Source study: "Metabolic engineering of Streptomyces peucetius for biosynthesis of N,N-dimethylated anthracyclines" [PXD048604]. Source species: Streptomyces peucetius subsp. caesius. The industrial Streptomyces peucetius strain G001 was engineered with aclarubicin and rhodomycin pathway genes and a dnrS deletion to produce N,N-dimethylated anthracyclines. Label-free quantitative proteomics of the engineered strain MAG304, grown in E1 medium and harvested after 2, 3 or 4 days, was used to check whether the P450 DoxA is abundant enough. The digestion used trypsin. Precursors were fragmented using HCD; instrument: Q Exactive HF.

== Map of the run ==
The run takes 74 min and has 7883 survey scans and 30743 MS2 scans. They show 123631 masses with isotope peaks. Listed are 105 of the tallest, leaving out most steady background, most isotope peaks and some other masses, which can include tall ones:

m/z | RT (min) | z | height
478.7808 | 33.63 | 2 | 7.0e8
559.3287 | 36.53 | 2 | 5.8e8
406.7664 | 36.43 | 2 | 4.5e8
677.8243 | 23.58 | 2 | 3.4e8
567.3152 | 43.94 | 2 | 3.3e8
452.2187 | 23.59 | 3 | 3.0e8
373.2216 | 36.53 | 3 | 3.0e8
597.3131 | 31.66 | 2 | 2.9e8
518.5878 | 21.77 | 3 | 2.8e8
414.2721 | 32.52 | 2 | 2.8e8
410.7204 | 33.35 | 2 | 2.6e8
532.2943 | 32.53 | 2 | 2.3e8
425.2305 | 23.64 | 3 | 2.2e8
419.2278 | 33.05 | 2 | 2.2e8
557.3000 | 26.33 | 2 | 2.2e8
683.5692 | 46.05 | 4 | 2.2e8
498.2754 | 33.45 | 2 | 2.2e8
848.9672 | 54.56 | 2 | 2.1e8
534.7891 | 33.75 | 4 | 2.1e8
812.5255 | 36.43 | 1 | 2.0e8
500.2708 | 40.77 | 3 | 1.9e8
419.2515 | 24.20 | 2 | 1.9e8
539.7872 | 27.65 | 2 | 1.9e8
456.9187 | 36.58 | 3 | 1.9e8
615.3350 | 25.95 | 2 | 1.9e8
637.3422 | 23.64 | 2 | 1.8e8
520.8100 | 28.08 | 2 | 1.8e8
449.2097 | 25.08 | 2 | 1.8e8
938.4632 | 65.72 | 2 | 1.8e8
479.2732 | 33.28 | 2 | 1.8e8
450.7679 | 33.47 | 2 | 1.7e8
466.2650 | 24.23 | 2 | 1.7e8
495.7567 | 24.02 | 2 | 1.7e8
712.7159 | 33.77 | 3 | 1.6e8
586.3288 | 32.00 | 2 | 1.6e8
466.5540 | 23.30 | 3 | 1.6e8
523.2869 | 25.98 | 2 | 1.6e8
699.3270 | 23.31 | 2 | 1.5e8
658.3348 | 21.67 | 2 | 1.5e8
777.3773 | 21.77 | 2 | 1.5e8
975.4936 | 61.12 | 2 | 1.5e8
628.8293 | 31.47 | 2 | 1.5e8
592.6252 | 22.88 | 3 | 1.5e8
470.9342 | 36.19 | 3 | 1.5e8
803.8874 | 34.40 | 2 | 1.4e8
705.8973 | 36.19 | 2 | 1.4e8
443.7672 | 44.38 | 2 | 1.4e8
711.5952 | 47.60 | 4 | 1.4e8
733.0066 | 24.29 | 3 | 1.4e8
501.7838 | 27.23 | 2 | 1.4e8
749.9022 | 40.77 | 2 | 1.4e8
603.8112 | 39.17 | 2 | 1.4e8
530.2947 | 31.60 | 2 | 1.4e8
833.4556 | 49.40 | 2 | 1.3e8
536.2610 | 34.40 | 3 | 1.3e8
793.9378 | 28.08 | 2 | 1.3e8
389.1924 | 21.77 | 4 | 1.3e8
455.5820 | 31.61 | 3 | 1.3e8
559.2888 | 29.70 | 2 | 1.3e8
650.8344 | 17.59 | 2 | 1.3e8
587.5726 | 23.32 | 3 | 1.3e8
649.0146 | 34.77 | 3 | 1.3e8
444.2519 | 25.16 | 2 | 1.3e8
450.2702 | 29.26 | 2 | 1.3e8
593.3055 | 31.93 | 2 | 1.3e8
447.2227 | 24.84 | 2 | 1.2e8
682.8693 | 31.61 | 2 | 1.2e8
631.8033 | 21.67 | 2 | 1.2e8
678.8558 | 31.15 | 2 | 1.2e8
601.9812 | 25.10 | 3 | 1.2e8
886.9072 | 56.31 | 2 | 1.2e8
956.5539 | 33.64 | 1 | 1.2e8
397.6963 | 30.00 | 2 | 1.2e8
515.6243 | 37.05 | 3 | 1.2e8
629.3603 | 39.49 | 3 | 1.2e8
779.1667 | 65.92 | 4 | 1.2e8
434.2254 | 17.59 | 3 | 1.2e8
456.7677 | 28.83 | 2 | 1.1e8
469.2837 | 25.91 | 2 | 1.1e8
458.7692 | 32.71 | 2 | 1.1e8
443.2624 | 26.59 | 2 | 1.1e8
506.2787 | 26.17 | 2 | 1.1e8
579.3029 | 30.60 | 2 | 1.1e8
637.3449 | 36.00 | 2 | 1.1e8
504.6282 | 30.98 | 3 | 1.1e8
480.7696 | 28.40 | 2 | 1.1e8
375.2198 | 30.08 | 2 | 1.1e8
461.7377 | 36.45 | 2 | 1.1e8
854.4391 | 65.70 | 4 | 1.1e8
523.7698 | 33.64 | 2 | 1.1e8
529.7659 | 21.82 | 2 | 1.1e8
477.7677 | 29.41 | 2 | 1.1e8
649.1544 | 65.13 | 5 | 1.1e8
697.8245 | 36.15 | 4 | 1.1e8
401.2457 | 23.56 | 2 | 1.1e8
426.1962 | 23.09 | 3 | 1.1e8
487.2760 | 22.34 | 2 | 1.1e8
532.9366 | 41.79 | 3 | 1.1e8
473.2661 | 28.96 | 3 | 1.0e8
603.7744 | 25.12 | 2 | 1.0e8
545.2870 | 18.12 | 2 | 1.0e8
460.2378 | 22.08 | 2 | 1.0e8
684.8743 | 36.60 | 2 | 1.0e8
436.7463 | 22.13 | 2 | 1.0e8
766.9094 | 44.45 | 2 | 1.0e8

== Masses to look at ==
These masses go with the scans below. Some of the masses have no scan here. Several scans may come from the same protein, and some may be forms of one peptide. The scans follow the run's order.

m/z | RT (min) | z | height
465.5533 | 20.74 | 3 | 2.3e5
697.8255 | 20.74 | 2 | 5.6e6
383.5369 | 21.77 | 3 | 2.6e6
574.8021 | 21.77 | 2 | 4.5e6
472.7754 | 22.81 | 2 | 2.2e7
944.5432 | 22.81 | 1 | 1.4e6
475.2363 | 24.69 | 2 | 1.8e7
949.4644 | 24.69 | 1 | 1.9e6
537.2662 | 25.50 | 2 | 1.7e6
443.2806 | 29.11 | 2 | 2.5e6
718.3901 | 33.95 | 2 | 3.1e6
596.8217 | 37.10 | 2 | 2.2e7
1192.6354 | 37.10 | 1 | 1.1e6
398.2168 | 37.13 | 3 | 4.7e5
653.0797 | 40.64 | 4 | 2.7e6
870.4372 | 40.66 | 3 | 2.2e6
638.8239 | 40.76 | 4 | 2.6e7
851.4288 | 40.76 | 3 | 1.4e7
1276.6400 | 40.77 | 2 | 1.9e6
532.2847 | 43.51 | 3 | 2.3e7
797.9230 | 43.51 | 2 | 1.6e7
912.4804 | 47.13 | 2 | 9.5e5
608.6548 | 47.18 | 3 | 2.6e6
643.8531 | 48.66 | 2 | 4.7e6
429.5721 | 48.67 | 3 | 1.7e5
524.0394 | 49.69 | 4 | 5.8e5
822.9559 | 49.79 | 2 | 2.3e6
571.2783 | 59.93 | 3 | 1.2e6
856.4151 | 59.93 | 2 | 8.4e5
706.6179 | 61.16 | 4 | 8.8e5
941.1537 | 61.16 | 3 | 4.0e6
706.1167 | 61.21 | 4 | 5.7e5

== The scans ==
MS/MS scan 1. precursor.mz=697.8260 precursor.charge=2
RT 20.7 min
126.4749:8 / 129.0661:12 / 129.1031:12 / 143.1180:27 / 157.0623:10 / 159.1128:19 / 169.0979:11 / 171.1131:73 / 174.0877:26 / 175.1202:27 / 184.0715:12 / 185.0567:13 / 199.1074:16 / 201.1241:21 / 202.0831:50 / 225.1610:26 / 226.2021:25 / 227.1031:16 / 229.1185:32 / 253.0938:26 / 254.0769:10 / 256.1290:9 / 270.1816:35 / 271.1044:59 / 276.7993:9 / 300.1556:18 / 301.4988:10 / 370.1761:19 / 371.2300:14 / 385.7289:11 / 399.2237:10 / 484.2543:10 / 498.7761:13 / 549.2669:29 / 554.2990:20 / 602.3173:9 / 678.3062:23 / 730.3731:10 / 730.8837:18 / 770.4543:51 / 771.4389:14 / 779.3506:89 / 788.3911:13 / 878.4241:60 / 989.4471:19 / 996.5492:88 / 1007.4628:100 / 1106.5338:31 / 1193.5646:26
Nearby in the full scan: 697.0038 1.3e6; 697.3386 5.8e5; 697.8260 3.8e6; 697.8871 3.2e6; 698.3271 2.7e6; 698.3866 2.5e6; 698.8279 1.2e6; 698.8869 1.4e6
Top hit: NSSVEVTESGTER, probability 99%
Fragment annotation:
y(1)+	175.1202
y(5)+	549.2669
y(6)+	678.3062
y(7)+	779.3506
y(8)+	878.4241
y(9)+	1007.4628
y(10)+	1106.5338
y(11)+	1193.5646
b(2)+	202.0831
y(9)-H2O+	989.4471
b(2)-H2O+	184.0715
b(2)-NH3+	185.0567
b(3)-H2O+	271.1044
b(4)-H2O+	370.1761
a(2)+	174.0877
internal-VT	201.1241
internal-VE	229.1185

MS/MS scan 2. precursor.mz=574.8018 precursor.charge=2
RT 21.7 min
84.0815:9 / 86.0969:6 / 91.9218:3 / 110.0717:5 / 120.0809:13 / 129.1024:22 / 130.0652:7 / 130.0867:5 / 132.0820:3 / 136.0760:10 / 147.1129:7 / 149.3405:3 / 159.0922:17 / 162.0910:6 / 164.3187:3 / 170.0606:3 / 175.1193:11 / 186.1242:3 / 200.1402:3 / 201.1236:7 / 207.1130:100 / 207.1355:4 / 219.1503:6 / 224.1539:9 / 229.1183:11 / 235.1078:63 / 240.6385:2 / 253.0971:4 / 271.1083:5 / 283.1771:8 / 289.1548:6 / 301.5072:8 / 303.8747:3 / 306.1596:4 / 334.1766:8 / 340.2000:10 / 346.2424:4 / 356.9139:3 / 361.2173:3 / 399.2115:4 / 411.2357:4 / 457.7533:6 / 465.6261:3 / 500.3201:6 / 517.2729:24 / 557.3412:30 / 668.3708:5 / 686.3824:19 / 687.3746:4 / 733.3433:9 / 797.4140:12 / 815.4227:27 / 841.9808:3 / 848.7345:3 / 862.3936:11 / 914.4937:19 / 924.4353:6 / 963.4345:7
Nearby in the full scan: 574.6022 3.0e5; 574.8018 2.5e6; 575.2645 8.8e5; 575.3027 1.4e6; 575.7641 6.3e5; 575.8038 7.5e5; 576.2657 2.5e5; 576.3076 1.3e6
Top hit: SFVEEGPGKAK, probability 99%
Fragment annotation:
y(1)+	147.1129
y(3)+	346.2424
y(5)+	500.3201
y(6)+	557.3412
y(7)+	686.3824
y(8)+	815.4227
y(9)+	914.4937
y(9)++	457.7533
b(2)+	235.1078
b(3)+	334.1766
y(1)-H2O+	129.1024
y(1)-NH3+	130.0867
y(2)-H2O+	200.1402
y(2)-NH3+	201.1236
y(7)-H2O+	668.3708
y(8)-H2O+	797.4140
y(8)-H2O++	399.2115
a(2)+	207.1130
internal-GK	186.1242
internal-VE	229.1183
internal-PGK	283.1771
internal-GPGK	340.2000
Imm-K-NH3	84.0815
Imm-F	120.0809

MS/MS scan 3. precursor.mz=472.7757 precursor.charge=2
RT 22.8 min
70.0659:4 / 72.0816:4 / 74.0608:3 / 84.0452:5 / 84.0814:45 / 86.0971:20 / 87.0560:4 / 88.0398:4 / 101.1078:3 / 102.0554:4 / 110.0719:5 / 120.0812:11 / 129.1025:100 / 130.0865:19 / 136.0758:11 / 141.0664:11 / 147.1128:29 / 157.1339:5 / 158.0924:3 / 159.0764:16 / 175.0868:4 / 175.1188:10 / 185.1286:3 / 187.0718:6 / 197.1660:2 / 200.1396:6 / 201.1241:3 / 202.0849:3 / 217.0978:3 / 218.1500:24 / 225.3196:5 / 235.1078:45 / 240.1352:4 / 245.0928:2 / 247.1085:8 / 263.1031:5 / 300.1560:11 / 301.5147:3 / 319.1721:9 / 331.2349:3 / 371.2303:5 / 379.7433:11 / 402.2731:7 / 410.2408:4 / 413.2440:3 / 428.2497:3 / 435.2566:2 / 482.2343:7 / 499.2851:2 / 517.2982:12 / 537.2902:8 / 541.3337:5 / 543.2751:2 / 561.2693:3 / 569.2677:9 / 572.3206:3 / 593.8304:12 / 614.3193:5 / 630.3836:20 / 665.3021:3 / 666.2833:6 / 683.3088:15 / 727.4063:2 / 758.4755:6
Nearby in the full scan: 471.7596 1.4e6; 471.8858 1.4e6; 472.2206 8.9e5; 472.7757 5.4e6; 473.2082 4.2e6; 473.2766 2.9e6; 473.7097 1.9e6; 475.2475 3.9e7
Top hit: GEKLDAIAK, probability 99%
Fragment annotation:
y(1)+	147.1128
y(2)+	218.1500
y(3)+	331.2349
y(4)+	402.2731
y(5)+	517.2982
y(6)+	630.3836
y(7)+	758.4755
y(7)++	379.7433
b(2)+	187.0718
b(4)+	428.2497
b(5)+	543.2751
b(6)+	614.3193
b(7)+	727.4063
y(1)-H2O+	129.1025
y(1)-NH3+	130.0865
y(2)-H2O+	200.1396
y(2)-NH3+	201.1241
y(5)-H2O+	499.2851
y(7)-NH3++	371.2303
y(8)-H2O++	435.2566
b(4)-H2O+	410.2408
a(2)+	159.0764
internal-LDA	300.1560
Imm-E-H2O	84.0452
Imm-K-NH3	84.0814
Imm-L/I	86.0971
Imm-D	88.0398
Imm-K	101.1078
Imm-E	102.0554

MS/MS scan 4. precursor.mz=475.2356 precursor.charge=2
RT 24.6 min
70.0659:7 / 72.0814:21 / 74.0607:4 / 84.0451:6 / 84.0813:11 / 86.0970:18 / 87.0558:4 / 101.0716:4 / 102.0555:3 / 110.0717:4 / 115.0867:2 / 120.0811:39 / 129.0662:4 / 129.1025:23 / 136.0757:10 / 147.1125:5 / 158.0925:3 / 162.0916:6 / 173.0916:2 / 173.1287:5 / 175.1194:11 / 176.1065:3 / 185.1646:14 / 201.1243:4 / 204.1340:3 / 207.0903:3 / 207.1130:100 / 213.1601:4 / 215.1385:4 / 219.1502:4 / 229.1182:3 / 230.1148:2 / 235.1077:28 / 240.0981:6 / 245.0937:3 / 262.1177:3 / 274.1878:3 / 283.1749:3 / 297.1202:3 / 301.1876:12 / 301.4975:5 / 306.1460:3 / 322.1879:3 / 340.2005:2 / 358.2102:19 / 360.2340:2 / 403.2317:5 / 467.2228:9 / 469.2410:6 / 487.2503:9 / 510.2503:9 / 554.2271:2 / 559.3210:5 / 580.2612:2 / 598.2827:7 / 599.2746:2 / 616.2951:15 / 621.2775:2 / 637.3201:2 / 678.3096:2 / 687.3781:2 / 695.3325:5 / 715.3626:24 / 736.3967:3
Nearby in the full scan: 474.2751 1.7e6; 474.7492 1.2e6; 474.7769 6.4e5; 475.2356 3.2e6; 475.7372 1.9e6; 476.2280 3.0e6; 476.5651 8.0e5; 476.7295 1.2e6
Against scan 2, the neutral mass is about 199.13 Da lighter. Shared peaks include scan 2's b(2)+ and y(1)+. Moved by the same mass: that scan's y(5)+ to 301.1876 (y(3)+ here), y(6)+ to 358.2102 (y(4)+ here), y(7)+ to 487.2503 (y(5)+ here), y(8)+ to 616.2951 (y(6)+ here), y(9)+ to 715.3626 (y(7)+ here).
Top hit: SFVEEGPGK, probability 99%
Fragment annotation:
y(1)+	147.1125
y(2)+	204.1340
y(3)+	301.1876
y(4)+	358.2102
y(5)+	487.2503
y(6)+	616.2951
y(7)+	715.3626
b(2)+	235.1077
y(1)-H2O+	129.1025
y(3)-H2O+	283.1749
y(4)-H2O+	340.2005
y(5)-H2O+	469.2410
y(6)-H2O+	598.2827
y(6)-NH3+	599.2746
a(2)+	207.1130
internal-VE-CO	201.1243
internal-VE	229.1182
Imm-P	70.0659
Imm-V	72.0814
Imm-E-H2O	84.0451
Imm-K-NH3	84.0813
Imm-E	102.0555
Imm-F	120.0811

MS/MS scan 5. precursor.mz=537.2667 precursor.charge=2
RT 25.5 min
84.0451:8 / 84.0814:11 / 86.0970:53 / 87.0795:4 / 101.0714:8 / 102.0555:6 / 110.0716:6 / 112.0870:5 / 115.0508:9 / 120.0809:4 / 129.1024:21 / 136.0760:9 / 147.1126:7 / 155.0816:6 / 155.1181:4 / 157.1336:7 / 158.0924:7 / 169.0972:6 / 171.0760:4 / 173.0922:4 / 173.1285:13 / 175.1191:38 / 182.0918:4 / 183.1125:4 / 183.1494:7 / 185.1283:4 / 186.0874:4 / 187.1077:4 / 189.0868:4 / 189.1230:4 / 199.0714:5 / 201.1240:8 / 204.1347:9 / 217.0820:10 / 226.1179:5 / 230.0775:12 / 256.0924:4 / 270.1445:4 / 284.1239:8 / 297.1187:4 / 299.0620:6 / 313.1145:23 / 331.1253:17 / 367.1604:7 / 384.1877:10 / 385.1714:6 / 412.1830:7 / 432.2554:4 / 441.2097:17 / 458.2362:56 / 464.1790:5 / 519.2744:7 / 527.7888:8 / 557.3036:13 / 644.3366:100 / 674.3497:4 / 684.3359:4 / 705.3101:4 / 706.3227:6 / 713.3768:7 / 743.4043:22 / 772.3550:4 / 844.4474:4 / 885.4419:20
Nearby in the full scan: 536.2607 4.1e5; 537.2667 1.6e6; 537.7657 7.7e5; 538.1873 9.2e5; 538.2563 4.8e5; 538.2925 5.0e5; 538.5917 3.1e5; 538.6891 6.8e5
Top hit: GGDTVSVPGER, probability 99%
Fragment annotation:
y(1)+	175.1191
y(4)+	458.2362
y(5)+	557.3036
y(6)+	644.3366
y(7)+	743.4043
y(8)+	844.4474
b(2)+	115.0508
b(3)+	230.0775
b(4)+	331.1253
y(1)-NH3+	158.0924
y(4)-NH3+	441.2097
b(4)-H2O+	313.1145
b(5)-H2O+	412.1830
internal-PG	155.0816
internal-VS-H2O	169.0972
internal-TV-CO	173.1285
internal-TV-H2O	183.1125
internal-VS	187.1077
internal-DT-CO	189.0868
internal-DT-H2O	199.0714
internal-TV	201.1240
internal-DT	217.0820
internal-PGE	284.1239
Imm-E-H2O	84.0451
Imm-E	102.0555
Imm-R-NH3	112.0870

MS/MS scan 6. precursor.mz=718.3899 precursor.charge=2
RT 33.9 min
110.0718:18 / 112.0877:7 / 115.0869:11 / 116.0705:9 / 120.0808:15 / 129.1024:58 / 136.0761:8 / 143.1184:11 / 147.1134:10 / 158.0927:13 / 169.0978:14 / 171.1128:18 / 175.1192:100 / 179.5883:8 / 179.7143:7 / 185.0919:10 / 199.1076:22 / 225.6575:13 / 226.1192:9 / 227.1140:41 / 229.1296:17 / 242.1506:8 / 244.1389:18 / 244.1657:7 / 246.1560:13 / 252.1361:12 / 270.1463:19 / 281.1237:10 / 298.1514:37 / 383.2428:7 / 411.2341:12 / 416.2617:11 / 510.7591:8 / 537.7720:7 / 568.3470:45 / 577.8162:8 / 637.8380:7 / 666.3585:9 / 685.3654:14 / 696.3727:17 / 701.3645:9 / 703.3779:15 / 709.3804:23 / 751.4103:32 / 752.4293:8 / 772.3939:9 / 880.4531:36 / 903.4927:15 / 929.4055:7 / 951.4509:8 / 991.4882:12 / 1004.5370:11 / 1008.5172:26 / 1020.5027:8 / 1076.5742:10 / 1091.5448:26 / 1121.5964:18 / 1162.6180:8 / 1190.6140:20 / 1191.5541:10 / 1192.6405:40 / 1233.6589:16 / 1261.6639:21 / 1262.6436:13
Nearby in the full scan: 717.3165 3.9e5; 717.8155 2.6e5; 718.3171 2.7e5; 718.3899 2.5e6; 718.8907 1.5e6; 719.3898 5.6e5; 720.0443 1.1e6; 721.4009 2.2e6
Top hit: SRALQESFTAVAR, probability 99%
Fragment annotation:
y(1)+	175.1192
y(2)+	246.1560
y(4)+	416.2617
y(7)+	751.4103
y(8)+	880.4531
y(9)+	1008.5172
y(10)+	1121.5964
y(11)+	1192.6405
b(2)+	244.1389
b(6)+	685.3654
b(7)+	772.3939
b(9)+	1020.5027
b(9)++	510.7591
b(10)+	1091.5448
b(11)+	1190.6140
b(12)+	1261.6639
y(1)-NH3+	158.0927
y(2)-NH3+	229.1296
y(9)-NH3+	991.4882
y(12)-NH3++	666.3585
b(2)-NH3+	227.1140
b(3)-NH3+	298.1514
b(4)-NH3+	411.2341
b(10)-NH3++	537.7720
a(11)+	1162.6180
a(12)+	1233.6589
p-H2O++	709.3804
internal-AV-CO	143.1184
internal-AV	171.1128
internal-LQ	242.1506
Imm-R-NH3	112.0877
Imm-F	120.0808

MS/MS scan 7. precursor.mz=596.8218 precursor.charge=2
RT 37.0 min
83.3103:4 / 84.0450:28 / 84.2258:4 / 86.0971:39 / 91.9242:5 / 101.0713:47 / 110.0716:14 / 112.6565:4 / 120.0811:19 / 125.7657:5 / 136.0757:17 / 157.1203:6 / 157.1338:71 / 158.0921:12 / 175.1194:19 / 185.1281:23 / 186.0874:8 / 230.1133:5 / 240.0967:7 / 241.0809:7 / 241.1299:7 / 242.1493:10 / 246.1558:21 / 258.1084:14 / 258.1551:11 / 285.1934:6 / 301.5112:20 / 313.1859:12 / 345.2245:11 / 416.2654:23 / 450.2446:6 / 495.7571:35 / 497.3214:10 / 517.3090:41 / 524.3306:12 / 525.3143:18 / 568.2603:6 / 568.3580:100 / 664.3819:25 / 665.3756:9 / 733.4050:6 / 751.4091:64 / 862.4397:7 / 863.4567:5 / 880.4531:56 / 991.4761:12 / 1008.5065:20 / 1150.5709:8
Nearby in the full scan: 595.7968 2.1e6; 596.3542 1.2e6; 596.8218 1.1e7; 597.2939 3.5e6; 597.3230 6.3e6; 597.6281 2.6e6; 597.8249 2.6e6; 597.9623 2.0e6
Relative to scan 6, the neutral mass is about 243.14 Da lighter. Shared peaks include that scan's y(1)+, y(2)+, y(4)+, y(7)+, y(8)+ and y(9)+.
Top hit: ALQESFTAVAR, probability 99%
Fragment annotation:
y(1)+	175.1194
y(2)+	246.1558
y(3)+	345.2245
y(4)+	416.2654
y(5)+	517.3090
y(6)+	664.3819
y(7)+	751.4091
y(8)+	880.4531
y(9)+	1008.5065
b(2)+	185.1281
b(3)+	313.1859
y(1)-NH3+	158.0921
y(7)-H2O+	733.4050
y(8)-H2O+	862.4397
y(9)-NH3+	991.4761
y(9)-H2O++	495.7571
a(2)+	157.1338
a(3)+	285.1934
internal-QE-CO	230.1133
internal-QE-H2O	240.0967
internal-LQ	242.1493
internal-QE	258.1084
Imm-E-H2O	84.0450
Imm-L/I	86.0971
Imm-Q	101.0713
Imm-F	120.0811

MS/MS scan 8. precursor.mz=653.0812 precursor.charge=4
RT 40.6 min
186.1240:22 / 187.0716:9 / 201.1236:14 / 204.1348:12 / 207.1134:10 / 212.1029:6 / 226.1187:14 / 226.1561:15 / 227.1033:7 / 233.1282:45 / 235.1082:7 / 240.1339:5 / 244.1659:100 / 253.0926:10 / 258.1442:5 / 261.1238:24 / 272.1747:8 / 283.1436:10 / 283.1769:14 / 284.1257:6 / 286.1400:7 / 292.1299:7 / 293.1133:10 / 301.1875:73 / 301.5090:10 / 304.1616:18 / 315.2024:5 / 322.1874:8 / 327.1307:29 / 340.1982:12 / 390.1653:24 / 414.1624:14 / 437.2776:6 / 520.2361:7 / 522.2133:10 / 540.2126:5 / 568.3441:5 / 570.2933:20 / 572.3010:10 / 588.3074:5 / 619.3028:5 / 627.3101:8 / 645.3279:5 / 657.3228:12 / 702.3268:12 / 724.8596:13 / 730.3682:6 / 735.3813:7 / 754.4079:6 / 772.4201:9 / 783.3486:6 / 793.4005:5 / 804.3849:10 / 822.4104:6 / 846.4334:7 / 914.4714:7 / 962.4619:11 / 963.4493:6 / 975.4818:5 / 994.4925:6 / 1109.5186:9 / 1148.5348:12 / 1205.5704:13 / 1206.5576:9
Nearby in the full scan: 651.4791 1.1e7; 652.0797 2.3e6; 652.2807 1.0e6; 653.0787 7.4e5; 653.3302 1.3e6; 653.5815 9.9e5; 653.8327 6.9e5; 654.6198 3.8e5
Top hit: no confident match

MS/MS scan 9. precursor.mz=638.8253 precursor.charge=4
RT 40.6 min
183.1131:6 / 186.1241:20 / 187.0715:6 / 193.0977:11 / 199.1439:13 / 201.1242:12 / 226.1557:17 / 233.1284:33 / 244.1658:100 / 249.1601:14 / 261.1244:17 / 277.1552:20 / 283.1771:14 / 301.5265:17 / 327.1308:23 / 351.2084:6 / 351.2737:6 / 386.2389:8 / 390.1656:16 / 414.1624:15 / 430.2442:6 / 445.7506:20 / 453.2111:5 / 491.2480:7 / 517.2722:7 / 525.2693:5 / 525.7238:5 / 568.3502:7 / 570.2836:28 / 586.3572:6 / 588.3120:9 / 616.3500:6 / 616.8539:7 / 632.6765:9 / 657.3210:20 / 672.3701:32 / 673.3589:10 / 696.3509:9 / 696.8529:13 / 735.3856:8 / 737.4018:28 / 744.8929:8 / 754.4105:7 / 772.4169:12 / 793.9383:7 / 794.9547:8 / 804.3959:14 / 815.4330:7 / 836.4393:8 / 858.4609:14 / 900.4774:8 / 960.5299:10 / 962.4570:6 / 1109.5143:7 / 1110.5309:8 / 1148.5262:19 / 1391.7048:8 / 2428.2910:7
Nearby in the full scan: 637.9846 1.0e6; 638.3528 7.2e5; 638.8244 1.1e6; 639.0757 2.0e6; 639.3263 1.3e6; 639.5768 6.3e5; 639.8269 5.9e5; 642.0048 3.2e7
Top hit: GKTVTVGEPYEPGKFSAFSPNDPK, probability 90%
Fragment annotation:
y(2)+	244.1658
y(5)+	570.2836
y(6)+	657.3210
y(7)+	804.3959
y(9)+	962.4570
y(10)+	1109.5143
y(13)+	1391.7048
y(13)++	696.3509
b(2)+	186.1241
b(4)+	386.2389
b(6)+	586.3572
b(8)+	772.4169
y(2)-H2O+	226.1557
b(6)-H2O+	568.3502
b(8)-H2O+	754.4105
internal-PGK	283.1771
internal-PND	327.1308
internal-EPY	390.1656
internal-SPND	414.1624
internal-PGKF	430.2442
internal-FSAF	453.2111
internal-PGKFSA	588.3120
y(13)++ isotope	696.8529

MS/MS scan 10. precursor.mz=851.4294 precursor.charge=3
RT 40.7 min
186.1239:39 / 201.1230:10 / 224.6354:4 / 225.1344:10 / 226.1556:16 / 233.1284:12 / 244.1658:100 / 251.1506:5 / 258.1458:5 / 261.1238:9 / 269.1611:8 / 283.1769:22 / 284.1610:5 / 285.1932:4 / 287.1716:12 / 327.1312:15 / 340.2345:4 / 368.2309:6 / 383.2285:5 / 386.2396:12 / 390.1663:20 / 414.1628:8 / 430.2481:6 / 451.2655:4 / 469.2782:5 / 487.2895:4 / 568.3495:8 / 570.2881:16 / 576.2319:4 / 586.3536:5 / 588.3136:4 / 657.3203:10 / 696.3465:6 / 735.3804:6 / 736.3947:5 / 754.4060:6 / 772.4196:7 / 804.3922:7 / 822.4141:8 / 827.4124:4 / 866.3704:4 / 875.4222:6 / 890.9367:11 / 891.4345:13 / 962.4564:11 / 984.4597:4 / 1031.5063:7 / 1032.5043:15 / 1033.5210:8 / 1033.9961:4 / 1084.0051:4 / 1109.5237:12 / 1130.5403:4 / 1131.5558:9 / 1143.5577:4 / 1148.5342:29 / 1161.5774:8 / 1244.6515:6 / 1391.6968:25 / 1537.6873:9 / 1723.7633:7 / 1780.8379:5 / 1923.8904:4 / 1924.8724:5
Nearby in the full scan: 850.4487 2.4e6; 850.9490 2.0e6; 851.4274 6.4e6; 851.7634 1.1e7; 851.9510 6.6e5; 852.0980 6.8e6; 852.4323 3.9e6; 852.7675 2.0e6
Same neutral mass as scan 9, at another charge and at about the same time. The peaks in common include that scan's y(2)+, y(5)+, y(6)+, y(7)+, y(9)+, y(10)+, y(13)+ and y(13)++.
Top hit: GKTVTVGEPYEPGKFSAFSPNDPK, probability 99%
Fragment annotation:
y(2)+	244.1658
y(5)+	570.2881
y(6)+	657.3203
y(7)+	804.3922
y(8)+	875.4222
y(9)+	962.4564
y(10)+	1109.5237
y(13)+	1391.6968
y(13)++	696.3465
y(16)+	1780.8379
y(16)++	890.9367
b(2)+	186.1239
b(3)+	287.1716
b(4)+	386.2396
b(5)+	487.2895
b(6)+	586.3536
b(8)+	772.4196
b(11)+	1161.5774
y(2)-H2O+	226.1556
b(3)-H2O+	269.1611
b(4)-H2O+	368.2309
b(5)-H2O+	469.2782
b(6)-H2O+	568.3495
b(8)-H2O+	754.4060
b(11)-H2O+	1143.5577
b(20)-H2O++	1031.5063
internal-TV	201.1230
internal-PY-CO	233.1284
internal-TVG	258.1458
internal-PY	261.1238
internal-PGK	283.1769
internal-PND	327.1312
internal-EPY	390.1663
internal-SPND	414.1628
internal-PGKF	430.2481
internal-PGKFSA	588.3136
y(16)++ isotope	891.4345

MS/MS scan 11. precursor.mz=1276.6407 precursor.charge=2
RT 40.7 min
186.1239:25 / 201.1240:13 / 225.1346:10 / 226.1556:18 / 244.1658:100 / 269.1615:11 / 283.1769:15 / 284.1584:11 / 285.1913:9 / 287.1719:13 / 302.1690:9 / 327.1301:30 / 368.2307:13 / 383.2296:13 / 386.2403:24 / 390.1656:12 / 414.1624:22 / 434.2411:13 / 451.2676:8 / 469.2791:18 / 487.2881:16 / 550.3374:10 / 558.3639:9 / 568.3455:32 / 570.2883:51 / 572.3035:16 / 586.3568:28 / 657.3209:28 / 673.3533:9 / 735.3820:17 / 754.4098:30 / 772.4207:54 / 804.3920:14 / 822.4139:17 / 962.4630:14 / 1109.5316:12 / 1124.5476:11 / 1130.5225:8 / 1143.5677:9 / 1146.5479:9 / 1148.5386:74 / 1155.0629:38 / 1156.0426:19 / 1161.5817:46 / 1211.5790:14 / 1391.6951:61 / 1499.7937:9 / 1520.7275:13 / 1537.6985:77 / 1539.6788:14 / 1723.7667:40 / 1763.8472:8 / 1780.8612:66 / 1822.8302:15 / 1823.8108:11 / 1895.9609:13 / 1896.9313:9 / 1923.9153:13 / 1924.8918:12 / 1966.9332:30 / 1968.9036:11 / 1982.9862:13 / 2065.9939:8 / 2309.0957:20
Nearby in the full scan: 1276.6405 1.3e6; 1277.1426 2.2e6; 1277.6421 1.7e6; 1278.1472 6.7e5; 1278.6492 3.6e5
The same neutral mass as scan 10, at another charge and at about the same time. The peaks in common include that scan's y(2)+, y(5)+, y(6)+, y(7)+, y(9)+, y(10)+, y(13)+ and y(16)+.
Top hit: GKTVTVGEPYEPGKFSAFSPNDPK, probability 99%
Fragment annotation:
y(2)+	244.1658
y(5)+	570.2883
y(6)+	657.3209
y(7)+	804.3920
y(9)+	962.4630
y(10)+	1109.5316
y(13)+	1391.6951
y(14)+	1520.7275
y(16)+	1780.8612
y(18)+	1966.9332
y(19)+	2065.9939
b(2)+	186.1239
b(3)+	287.1719
b(4)+	386.2403
b(5)+	487.2881
b(6)+	586.3568
b(8)+	772.4207
b(11)+	1161.5817
b(18)+	1895.9609
b(19)+	1982.9862
b(22)+	2309.0957
b(22)++	1155.0629
y(2)-H2O+	226.1556
y(16)-NH3+	1763.8472
y(21)-H2O++	1124.5476
b(3)-H2O+	269.1615
b(4)-H2O+	368.2307
b(5)-H2O+	469.2791
b(6)-H2O+	568.3455
b(8)-H2O+	754.4098
b(11)-H2O+	1143.5677
b(22)-NH3++	1146.5479
a(6)+	558.3639
internal-TV	201.1240
internal-PGK	283.1769
internal-TVT-H2O	284.1584
internal-TVT	302.1690
internal-PND	327.1301
internal-EPY	390.1656
internal-SPND	414.1624
internal-KFSA	434.2411

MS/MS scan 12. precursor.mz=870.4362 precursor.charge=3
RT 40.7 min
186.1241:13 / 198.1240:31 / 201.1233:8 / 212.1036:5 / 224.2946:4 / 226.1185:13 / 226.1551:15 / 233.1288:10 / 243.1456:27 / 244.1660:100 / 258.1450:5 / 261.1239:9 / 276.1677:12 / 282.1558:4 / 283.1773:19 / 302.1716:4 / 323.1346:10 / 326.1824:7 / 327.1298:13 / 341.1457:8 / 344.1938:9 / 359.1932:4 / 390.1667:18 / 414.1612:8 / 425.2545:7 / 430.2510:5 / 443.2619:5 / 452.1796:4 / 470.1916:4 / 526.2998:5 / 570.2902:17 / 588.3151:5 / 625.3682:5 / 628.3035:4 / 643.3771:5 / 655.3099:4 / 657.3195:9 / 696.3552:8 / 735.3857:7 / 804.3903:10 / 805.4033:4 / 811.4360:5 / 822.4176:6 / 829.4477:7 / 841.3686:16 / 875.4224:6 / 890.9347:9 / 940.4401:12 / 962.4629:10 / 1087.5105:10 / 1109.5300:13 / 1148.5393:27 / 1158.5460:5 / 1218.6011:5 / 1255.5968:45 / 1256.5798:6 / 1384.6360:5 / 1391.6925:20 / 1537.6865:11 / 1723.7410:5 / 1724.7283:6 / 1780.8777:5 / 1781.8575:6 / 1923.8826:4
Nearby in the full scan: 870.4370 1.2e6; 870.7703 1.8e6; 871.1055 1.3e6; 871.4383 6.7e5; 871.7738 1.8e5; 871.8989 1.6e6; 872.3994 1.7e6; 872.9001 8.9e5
Compared with scan 9, this peptide measures about 57.01 Da heavier. Shared peaks include that scan's y(2)+, y(5)+, y(6)+, y(7)+, y(9)+, y(10)+, y(13)+ and y(13)++. Shifted by that mass: scan 9's b(2)+ to 243.1456, b(4)+ to 443.2619, b(6)+ to 643.3771, b(8)+ to 829.4477.
Top hit: [+57.0215]-GKTVTVGEPYEPGKFSAFSPNDPK, probability 55%; else GK[+57.0215]TVTVGEPYEPGKFSAFSPNDPK, probability 20%
Fragment annotation for the first candidate:
y(2)+	244.1660
y(3)+	359.1932
y(5)+	570.2902
y(6)+	657.3195
y(7)+	804.3903
y(8)+	875.4224
y(9)+	962.4629
y(10)+	1109.5300
y(13)+	1391.6925
y(13)++	696.3552
y(16)+	1780.8777
y(16)++	890.9347
b(2)+	243.1456
b(3)+	344.1938
b(4)+	443.2619
b(6)+	643.3771
b(8)+	829.4477
b(11)+	1218.6011
y(2)-H2O+	226.1551
b(2)-NH3+	226.1185
b(3)-H2O+	326.1824
b(4)-H2O+	425.2545
b(5)-H2O+	526.2998
b(6)-H2O+	625.3682
b(8)-H2O+	811.4360
internal-GK	186.1241
internal-TV	201.1233
internal-PN	212.1036
internal-PY-CO	233.1288
internal-TVG	258.1450
internal-PY	261.1239
internal-PGK	283.1773
internal-TVT	302.1716
internal-PND	327.1298
internal-EPY	390.1667
internal-SPND	414.1612
internal-PGKFSA	588.3151

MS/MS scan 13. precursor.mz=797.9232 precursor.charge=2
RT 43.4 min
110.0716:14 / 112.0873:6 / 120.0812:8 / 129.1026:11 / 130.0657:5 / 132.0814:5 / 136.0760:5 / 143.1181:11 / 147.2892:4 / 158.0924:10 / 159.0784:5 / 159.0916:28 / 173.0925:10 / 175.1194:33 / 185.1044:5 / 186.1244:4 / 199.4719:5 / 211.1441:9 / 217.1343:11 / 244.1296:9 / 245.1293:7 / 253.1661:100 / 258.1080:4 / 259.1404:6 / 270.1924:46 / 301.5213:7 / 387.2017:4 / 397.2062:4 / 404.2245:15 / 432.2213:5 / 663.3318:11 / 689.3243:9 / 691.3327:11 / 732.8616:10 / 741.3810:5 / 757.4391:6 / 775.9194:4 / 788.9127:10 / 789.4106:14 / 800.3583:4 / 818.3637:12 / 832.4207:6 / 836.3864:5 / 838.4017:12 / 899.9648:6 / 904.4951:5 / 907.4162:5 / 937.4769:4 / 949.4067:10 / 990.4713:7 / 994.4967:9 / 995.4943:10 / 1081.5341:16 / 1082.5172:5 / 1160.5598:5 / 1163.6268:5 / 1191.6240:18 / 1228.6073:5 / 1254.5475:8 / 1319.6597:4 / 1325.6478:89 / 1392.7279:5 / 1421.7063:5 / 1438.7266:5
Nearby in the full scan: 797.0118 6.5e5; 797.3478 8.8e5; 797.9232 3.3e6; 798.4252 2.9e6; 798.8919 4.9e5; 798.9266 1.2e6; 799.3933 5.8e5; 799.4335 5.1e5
Top hit: LRPFSGVFSAEQTR, probability 99%
Fragment annotation:
y(1)+	175.1194
y(3)+	404.2245
y(6)+	691.3327
y(7)+	838.4017
y(8)+	937.4769
y(9)+	994.4967
y(10)+	1081.5341
y(11)+	1228.6073
y(12)+	1325.6478
y(12)++	663.3318
y(13)++	741.3810
b(2)+	270.1924
b(7)+	757.4391
b(8)+	904.4951
b(11)+	1191.6240
b(12)+	1319.6597
y(1)-NH3+	158.0924
y(2)-NH3+	259.1404
y(3)-NH3+	387.2017
y(13)-NH3++	732.8616
b(2)-NH3+	253.1661
a(11)+	1163.6268
p-H2O++	788.9127
p-NH3++	789.4106
internal-SA	159.0784
internal-PF-CO	217.1343
internal-SGV	244.1296
internal-PF	245.1293
internal-EQ	258.1080
Imm-R-NH3	112.0873
Imm-F	120.0812
y(9)+ isotope	995.4943

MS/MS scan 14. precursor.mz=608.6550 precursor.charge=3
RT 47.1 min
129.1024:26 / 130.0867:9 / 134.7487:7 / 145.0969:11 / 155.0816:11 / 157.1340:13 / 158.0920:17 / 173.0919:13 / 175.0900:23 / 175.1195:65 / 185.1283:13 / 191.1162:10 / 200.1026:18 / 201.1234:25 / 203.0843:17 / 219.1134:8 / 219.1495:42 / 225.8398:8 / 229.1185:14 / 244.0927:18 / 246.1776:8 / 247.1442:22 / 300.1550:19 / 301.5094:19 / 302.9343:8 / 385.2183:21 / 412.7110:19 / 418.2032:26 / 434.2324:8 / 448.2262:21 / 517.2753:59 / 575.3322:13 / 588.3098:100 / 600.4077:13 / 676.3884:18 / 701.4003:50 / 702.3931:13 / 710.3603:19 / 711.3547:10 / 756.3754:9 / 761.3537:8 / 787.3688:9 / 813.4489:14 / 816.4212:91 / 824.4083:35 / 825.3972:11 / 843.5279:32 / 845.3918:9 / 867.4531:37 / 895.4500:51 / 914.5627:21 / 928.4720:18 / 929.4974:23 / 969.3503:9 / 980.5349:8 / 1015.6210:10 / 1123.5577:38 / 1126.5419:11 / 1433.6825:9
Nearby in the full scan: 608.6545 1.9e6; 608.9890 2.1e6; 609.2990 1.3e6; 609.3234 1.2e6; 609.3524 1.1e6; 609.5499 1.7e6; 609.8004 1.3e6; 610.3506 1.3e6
Top hit: LDRPPMNALDIAVQDR, probability 99%
Fragment annotation:
y(1)+	175.1195
y(3)+	418.2032
y(4)+	517.2753
y(5)+	588.3098
y(6)+	701.4003
y(7)+	816.4212
y(8)+	929.4974
b(2)+	229.1185
b(3)+	385.2183
b(6)+	710.3603
b(7)+	824.4083
b(7)++	412.7110
b(8)+	895.4500
b(8)++	448.2262
b(10)+	1123.5577
y(1)-NH3+	158.0920
y(13)-H2O++	711.3547
a(2)+	201.1234
a(8)+	867.4531
internal-AL-CO	157.1340
internal-AL	185.1283
internal-QD	244.0927
internal-ALD	300.1550

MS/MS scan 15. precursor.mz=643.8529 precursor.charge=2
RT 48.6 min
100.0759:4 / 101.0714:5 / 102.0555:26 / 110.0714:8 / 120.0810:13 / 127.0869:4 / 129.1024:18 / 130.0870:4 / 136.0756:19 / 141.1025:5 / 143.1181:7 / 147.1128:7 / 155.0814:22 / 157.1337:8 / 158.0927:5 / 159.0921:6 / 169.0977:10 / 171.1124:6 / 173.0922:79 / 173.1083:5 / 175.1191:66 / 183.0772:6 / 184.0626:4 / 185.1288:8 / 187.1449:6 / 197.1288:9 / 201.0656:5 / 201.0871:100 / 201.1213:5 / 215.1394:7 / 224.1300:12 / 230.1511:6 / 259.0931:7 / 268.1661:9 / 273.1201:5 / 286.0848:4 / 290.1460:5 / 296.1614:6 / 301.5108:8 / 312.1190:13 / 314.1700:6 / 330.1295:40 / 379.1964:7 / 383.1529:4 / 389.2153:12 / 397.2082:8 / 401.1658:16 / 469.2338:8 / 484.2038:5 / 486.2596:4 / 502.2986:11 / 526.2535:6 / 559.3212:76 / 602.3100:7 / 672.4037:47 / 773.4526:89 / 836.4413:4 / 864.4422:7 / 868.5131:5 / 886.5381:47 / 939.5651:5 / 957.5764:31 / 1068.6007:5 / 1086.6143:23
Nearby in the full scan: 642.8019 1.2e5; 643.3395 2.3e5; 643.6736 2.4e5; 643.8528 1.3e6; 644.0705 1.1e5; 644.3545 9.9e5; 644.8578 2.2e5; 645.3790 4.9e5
Top hit: AEEALTLGLVDR, probability 99%
Fragment annotation:
y(1)+	175.1191
y(2)+	290.1460
y(3)+	389.2153
y(4)+	502.2986
y(5)+	559.3212
y(6)+	672.4037
y(7)+	773.4526
y(8)+	886.5381
y(9)+	957.5764
y(10)+	1086.6143
b(2)+	201.0871
b(3)+	330.1295
b(4)+	401.1658
y(1)-NH3+	158.0927
y(2)-NH3+	273.1201
y(9)-H2O+	939.5651
y(10)-H2O+	1068.6007
b(2)-H2O+	183.0772
b(3)-H2O+	312.1190
b(4)-H2O+	383.1529
a(2)+	173.0922
internal-LG-CO	143.1181
internal-AL-CO	157.1337
internal-LG	171.1124
internal-AL	185.1288
internal-LT-CO	187.1449
internal-LT-H2O	197.1288
internal-LT	215.1394
internal-EE	259.0931
internal-EAL-H2O	296.1614
internal-EAL	314.1700
Imm-E	102.0555

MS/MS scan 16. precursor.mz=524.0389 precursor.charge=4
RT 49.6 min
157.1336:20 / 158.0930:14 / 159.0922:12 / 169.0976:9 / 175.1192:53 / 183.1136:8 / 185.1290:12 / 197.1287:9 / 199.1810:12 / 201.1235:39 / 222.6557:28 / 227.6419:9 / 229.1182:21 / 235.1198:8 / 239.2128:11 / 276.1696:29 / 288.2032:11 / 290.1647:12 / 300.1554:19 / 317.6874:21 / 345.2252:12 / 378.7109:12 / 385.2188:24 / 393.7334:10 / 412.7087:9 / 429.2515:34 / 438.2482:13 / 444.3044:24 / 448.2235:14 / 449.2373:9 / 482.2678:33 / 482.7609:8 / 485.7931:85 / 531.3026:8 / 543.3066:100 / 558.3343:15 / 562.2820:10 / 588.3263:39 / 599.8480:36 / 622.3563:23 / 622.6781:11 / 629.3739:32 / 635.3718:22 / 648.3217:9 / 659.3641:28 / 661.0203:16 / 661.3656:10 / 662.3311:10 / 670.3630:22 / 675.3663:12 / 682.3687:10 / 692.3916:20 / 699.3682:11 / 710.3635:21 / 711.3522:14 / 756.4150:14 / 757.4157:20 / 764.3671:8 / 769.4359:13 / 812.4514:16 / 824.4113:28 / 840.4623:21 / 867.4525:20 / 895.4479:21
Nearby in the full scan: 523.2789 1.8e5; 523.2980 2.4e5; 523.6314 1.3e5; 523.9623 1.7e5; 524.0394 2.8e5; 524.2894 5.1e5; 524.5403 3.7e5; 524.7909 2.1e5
Against scan 14, the neutral mass is about 269.18 Da heavier. The peaks in common include that scan's b(2)+, b(3)+, b(6)+, b(7)+, b(7)++, b(8)+, b(8)++ and y(1)+.
Top hit: LDRPPMNALDIAVQDRLR, probability 99%
Fragment annotation:
y(1)+	175.1192
y(2)+	288.2032
y(3)+	444.3044
y(3)++	222.6557
y(6)++	393.7334
y(7)++	429.2515
y(8)++	485.7931
y(9)++	543.3066
y(10)++	599.8480
y(11)++	635.3718
y(12)++	692.3916
b(2)+	229.1182
b(3)+	385.2188
b(4)+	482.2678
b(5)++	290.1647
b(6)+	710.3635
b(7)+	824.4113
b(7)++	412.7087
b(8)+	895.4479
b(8)++	448.2235
b(10)++	562.2820
y(1)-NH3+	158.0930
y(5)-NH3+	670.3630
y(6)-NH3+	769.4359
y(7)-NH3+	840.4623
a(2)+	201.1235
a(6)+	682.3687
a(8)+	867.4525
internal-AL-CO	157.1336
internal-AL	185.1290
internal-ALD	300.1554

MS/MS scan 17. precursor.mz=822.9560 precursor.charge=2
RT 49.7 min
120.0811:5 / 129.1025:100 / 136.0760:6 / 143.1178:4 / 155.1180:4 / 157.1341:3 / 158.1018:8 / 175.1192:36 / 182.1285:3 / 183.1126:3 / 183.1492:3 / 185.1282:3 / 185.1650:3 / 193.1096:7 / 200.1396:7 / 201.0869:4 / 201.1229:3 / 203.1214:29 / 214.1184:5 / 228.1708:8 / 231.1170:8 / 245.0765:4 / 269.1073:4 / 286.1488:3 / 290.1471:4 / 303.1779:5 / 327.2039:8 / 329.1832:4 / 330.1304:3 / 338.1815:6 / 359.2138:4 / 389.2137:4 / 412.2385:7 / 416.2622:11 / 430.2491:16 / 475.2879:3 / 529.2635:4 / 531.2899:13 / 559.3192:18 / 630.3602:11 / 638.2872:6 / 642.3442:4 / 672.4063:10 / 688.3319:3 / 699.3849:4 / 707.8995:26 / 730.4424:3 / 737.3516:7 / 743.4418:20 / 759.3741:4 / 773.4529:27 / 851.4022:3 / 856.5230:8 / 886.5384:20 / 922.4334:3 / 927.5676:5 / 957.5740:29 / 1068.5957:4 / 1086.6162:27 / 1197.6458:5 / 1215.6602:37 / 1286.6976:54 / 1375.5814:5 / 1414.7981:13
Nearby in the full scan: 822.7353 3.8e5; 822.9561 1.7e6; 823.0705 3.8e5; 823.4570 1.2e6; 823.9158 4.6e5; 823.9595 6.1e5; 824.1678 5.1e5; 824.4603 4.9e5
Relative to scan 15, this peptide measures about 358.21 Da heavier. The peaks in common include scan 15's y(2)+, y(3)+, y(5)+, y(6)+, y(7)+, y(8)+, y(9)+ and y(10)+. Moved by the same mass: that scan's b(3)+ to 688.3319 (b(6)+ here), b(4)+ to 759.3741 (b(7)+ here).
Top hit: MVKAEEALTLGLVDR, probability 99%
Fragment annotation:
y(1)+	175.1192
y(2)+	290.1471
y(3)+	389.2137
y(5)+	559.3192
y(6)+	672.4063
y(7)+	773.4529
y(8)+	886.5384
y(9)+	957.5740
y(10)+	1086.6162
y(11)+	1215.6602
y(12)+	1286.6976
y(13)+	1414.7981
y(13)++	707.8995
b(2)+	231.1170
b(3)+	359.2138
b(4)+	430.2491
b(6)+	688.3319
b(7)+	759.3741
y(11)-H2O+	1197.6458
y(13)-NH3++	699.3849
b(4)-H2O+	412.2385
a(2)+	203.1214
internal-AL-CO	157.1341
internal-AL	185.1282
internal-KA	200.1396
internal-AE	201.0869
internal-VK	228.1708
internal-KAE	329.1832
internal-AEE	330.1304
Apparently also in the isolation window: HTGDNLVGGAGSGGDDEAILVDLQR (3+, m/z 822.74): y(2)+ 303.1779, y(3)+ 416.2622, y(4)+ 531.2899, y(5)+ 630.3602, b(6)+ 638.2872, y(6)+ 743.4418, b(9)+ 851.4022, y(7)+ 856.5230, b(10)+ 922.4334, y(8)+ 927.5676

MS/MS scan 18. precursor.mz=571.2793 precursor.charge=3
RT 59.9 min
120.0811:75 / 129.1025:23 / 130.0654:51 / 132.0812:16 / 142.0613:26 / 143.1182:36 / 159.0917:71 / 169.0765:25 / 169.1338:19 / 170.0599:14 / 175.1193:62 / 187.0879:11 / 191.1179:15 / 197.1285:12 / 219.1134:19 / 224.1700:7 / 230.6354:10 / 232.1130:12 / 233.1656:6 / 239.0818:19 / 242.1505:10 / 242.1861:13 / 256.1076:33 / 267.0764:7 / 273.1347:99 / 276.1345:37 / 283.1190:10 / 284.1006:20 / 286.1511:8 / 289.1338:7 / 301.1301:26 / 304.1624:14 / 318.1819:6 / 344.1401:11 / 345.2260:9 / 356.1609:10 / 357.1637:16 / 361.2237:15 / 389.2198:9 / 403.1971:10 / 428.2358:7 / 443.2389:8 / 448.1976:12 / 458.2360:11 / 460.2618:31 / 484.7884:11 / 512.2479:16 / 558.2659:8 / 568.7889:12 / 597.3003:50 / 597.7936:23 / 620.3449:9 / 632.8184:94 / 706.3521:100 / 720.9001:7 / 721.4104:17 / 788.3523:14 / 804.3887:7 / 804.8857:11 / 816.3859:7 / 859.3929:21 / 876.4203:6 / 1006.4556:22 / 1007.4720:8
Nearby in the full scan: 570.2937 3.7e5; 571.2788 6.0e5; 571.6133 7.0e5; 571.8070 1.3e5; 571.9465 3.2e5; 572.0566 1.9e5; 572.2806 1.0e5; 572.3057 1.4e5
Top hit: NWFAGLFATEDRER, probability 99%
Fragment annotation:
y(1)+	175.1193
y(2)+	304.1624
y(3)+	460.2618
y(3)++	230.6354
y(6)++	403.1971
y(7)+	876.4203
y(8)++	512.2479
y(9)++	568.7889
y(10)++	597.3003
y(11)++	632.8184
y(12)++	706.3521
b(2)+	301.1301
b(3)+	448.1976
y(2)-H2O+	286.1511
y(3)-NH3+	443.2389
y(4)-NH3+	558.2659
y(6)-NH3+	788.3523
y(7)-NH3+	859.3929
y(8)-NH3+	1006.4556
b(2)-H2O+	283.1190
b(2)-NH3+	284.1006
a(2)+	273.1347
internal-FA-CO	191.1179
internal-FA	219.1134
internal-AGL	242.1505
internal-FAG	276.1345
internal-GLF	318.1819
internal-FAGL	389.2198
Imm-F	120.0811
Imm-W	159.0917

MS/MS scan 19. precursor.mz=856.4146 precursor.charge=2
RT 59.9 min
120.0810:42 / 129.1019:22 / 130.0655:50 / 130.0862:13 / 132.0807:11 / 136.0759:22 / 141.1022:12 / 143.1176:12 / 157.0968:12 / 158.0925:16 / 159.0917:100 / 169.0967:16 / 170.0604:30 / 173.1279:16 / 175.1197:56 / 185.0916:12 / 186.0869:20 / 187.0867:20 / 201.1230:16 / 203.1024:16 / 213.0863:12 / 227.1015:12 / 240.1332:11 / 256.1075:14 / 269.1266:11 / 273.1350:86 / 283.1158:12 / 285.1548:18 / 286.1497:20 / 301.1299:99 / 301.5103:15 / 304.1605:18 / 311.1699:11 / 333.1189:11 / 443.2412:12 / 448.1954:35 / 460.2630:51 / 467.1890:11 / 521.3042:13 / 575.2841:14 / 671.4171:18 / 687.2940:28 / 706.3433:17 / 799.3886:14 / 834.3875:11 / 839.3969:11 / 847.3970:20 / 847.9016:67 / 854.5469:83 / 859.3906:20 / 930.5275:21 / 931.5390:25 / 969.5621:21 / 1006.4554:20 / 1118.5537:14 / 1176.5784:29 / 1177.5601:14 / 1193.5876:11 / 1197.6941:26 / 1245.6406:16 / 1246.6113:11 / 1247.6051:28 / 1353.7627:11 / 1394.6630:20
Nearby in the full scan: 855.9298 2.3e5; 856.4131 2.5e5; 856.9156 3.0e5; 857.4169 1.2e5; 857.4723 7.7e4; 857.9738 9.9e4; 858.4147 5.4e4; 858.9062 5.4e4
The same neutral mass as scan 18, in a different charge state and at about the same time. The peaks in common include scan 18's b(2)+, b(3)+, y(1)+, y(2)+, y(3)+ and y(12)++.
Top hit: NWFAGLFATEDRER, probability 99%
Fragment annotation:
y(1)+	175.1197
y(2)+	304.1605
y(3)+	460.2630
y(4)+	575.2841
y(10)+	1193.5876
y(12)++	706.3433
y(13)++	799.3886
b(2)+	301.1299
b(3)+	448.1954
y(1)-NH3+	158.0925
y(2)-H2O+	286.1497
y(3)-NH3+	443.2412
y(5)-NH3+	687.2940
y(7)-NH3+	859.3906
y(8)-NH3+	1006.4554
y(9)-H2O+	1118.5537
y(10)-NH3+	1176.5784
y(11)-H2O+	1246.6113
y(11)-NH3+	1247.6051
y(12)-NH3+	1394.6630
b(2)-H2O+	283.1158
a(2)+	273.1350
p-H2O++	847.3970
p-NH3++	847.9016
Imm-F	120.0810
Imm-W	159.0917

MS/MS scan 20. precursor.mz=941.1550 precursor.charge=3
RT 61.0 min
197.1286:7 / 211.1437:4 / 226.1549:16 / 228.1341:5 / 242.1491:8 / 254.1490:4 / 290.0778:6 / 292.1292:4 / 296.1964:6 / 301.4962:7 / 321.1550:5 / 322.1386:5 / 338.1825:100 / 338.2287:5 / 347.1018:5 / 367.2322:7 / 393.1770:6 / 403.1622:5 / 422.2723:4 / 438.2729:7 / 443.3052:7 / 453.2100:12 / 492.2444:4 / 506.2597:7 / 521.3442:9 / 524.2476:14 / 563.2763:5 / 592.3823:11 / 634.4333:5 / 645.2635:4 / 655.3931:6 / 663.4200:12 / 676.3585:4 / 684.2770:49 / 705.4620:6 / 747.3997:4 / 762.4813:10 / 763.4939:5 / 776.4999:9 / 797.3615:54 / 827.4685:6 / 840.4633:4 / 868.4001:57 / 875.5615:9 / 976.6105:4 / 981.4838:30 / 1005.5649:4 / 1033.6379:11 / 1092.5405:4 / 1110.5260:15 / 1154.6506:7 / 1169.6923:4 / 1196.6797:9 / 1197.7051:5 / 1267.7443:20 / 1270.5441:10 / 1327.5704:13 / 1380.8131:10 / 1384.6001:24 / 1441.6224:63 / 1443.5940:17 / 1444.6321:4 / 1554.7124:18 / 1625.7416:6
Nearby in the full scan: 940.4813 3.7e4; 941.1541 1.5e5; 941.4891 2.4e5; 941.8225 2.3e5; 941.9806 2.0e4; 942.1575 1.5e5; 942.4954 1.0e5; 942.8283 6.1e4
Top hit: IPKPVVAAVTGYALGGGC[+57.0215]ELALC[+57.0215]ADYR, probability 99%
Fragment annotation:
y(2)+	338.1825
y(3)+	453.2100
y(4)+	524.2476
y(5)+	684.2770
y(6)+	797.3615
y(7)+	868.4001
y(8)+	981.4838
y(9)+	1110.5260
y(10)+	1270.5441
y(11)+	1327.5704
y(12)+	1384.6001
y(13)+	1441.6224
y(14)+	1554.7124
y(15)+	1625.7416
b(2)+	211.1437
b(6)+	634.4333
b(7)+	705.4620
b(8)+	776.4999
b(9)+	875.5615
b(10)+	976.6105
b(11)+	1033.6379
b(13)+	1267.7443
b(14)+	1380.8131
y(2)-NH3+	321.1550
internal-PV	197.1286
internal-PK	226.1549
internal-LGG	228.1341
internal-VAA	242.1491
internal-GYA	292.1292
internal-PVV	296.1964
internal-TGY	322.1386
internal-GC[+57.0215]E	347.1018
internal-PVVA	367.2322
internal-TGYA	393.1770
internal-C[+57.0215]EL	403.1622
internal-PVVAA	438.2729
internal-PKPVV	521.3442
internal-PKPVVA	592.3823

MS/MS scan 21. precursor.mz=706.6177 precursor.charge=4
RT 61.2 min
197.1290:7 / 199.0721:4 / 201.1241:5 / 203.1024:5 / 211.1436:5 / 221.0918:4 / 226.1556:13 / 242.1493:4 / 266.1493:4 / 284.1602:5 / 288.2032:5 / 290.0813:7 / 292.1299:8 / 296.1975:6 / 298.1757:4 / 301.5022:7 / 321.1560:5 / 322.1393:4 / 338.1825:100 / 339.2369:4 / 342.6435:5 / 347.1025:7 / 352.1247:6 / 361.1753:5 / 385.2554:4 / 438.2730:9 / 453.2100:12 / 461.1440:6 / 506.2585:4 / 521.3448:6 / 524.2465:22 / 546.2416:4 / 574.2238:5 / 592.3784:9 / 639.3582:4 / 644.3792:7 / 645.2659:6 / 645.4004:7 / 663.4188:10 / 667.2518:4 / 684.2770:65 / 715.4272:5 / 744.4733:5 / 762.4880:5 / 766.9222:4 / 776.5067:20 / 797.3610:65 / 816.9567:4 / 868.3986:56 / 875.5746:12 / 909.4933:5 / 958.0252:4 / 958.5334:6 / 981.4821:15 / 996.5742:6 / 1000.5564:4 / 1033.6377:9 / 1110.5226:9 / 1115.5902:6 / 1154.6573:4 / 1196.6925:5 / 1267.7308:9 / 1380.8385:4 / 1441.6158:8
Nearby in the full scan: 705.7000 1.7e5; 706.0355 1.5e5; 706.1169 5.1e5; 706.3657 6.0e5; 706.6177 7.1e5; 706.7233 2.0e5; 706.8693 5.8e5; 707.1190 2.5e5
Top hit: IPKPVVAAVTGYALGGGC[+57.0215]ELALC[+57.0215]ADYR at M+2, probability 99%
Fragment annotation:
y(2)+	338.1825
y(3)+	453.2100
y(4)+	524.2465
y(5)+	684.2770
y(5)++	342.6435
y(6)+	797.3610
y(7)+	868.3986
y(8)+	981.4821
y(9)+	1110.5226
y(13)+	1441.6158
b(2)+	211.1436
b(3)+	339.2369
b(8)+	776.5067
b(9)+	875.5746
b(11)+	1033.6377
b(12)+	1196.6925
b(13)+	1267.7308
b(14)+	1380.8385
y(2)-NH3+	321.1560
y(5)-NH3+	667.2518
internal-PV	197.1290
internal-VT	201.1241
internal-GY	221.0918
internal-PK	226.1556
internal-VAA	242.1493
internal-C[+57.0215]E	290.0813
internal-GYA	292.1299
internal-PVV	296.1975
internal-TGY	322.1393
internal-GC[+57.0215]E	347.1025
internal-PVVAA	438.2730
internal-PKPVV	521.3448
internal-PKPVVA	592.3784

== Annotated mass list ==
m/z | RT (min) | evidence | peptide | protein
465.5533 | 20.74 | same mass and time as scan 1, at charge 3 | NSSVEVTESGTER | -
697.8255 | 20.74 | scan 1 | NSSVEVTESGTER | -
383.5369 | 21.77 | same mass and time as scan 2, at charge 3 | SFVEEGPGKAK | Enoyl-CoA hydratase-related protein (A0ABY6IED3)
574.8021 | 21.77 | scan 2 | SFVEEGPGKAK | Enoyl-CoA hydratase-related protein (A0ABY6IED3)
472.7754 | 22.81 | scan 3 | GEKLDAIAK | -
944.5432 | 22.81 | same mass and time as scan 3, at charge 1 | GEKLDAIAK | -
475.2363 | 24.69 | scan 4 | SFVEEGPGK | Enoyl-CoA hydratase-related protein (A0ABY6IED3)
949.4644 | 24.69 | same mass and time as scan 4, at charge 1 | SFVEEGPGK | Enoyl-CoA hydratase-related protein (A0ABY6IED3)
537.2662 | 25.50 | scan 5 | GGDTVSVPGER | -
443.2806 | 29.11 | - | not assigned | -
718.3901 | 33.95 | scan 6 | SRALQESFTAVAR | Enoyl-CoA hydratase-related protein (A0ABY6IED3)
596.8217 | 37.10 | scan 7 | ALQESFTAVAR | Enoyl-CoA hydratase-related protein (A0ABY6IED3)
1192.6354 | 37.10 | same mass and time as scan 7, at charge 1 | ALQESFTAVAR | Enoyl-CoA hydratase-related protein (A0ABY6IED3)
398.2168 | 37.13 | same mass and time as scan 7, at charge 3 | ALQESFTAVAR | Enoyl-CoA hydratase-related protein (A0ABY6IED3)
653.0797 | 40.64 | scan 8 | not assigned | -
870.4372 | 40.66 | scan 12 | [+57.0215]-GKTVTVGEPYEPGKFSAFSPNDPK (uncertain) | -
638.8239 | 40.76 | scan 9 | GKTVTVGEPYEPGKFSAFSPNDPK | -
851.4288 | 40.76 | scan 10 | GKTVTVGEPYEPGKFSAFSPNDPK | -
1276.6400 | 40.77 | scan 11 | GKTVTVGEPYEPGKFSAFSPNDPK | -
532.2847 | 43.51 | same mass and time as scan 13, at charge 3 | LRPFSGVFSAEQTR | -
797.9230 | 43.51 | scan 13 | LRPFSGVFSAEQTR | -
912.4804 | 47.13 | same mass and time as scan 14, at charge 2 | LDRPPMNALDIAVQDR | Enoyl-CoA hydratase-related protein (A0ABY6IED3)
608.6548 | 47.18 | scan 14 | LDRPPMNALDIAVQDR | Enoyl-CoA hydratase-related protein (A0ABY6IED3)
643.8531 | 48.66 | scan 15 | AEEALTLGLVDR | Enoyl-CoA hydratase-related protein (A0ABY6IED3)
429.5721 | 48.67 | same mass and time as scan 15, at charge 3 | AEEALTLGLVDR | Enoyl-CoA hydratase-related protein (A0ABY6IED3)
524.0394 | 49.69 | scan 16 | LDRPPMNALDIAVQDRLR | Enoyl-CoA hydratase-related protein (A0ABY6IED3)
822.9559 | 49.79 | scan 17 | MVKAEEALTLGLVDR | Enoyl-CoA hydratase-related protein (A0ABY6IED3)
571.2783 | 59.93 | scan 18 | NWFAGLFATEDRER | Enoyl-CoA hydratase-related protein (A0ABY6IED3)
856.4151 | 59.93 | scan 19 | NWFAGLFATEDRER | Enoyl-CoA hydratase-related protein (A0ABY6IED3)
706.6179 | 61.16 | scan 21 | IPKPVVAAVTGYALGGGC[+57.0215]ELALC[+57.0215]ADYR at M+2 | Enoyl-CoA hydratase-related protein (A0ABY6IED3)
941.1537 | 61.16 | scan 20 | IPKPVVAAVTGYALGGGC[+57.0215]ELALC[+57.0215]ADYR | Enoyl-CoA hydratase-related protein (A0ABY6IED3)
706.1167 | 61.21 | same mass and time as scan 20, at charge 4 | IPKPVVAAVTGYALGGGC[+57.0215]ELALC[+57.0215]ADYR | Enoyl-CoA hydratase-related protein (A0ABY6IED3)

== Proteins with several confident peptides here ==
- Scans 2, 4, 6, 7, 14, 15, 16, 17, 18, 19, 20 and 21: 10 peptides of Enoyl-CoA hydratase-related protein (OGH68_25760, A0ABY6IED3). These scans cover residues 16-33, 78-117, 162-176, 226-239 and 243-253 of its 255 residues.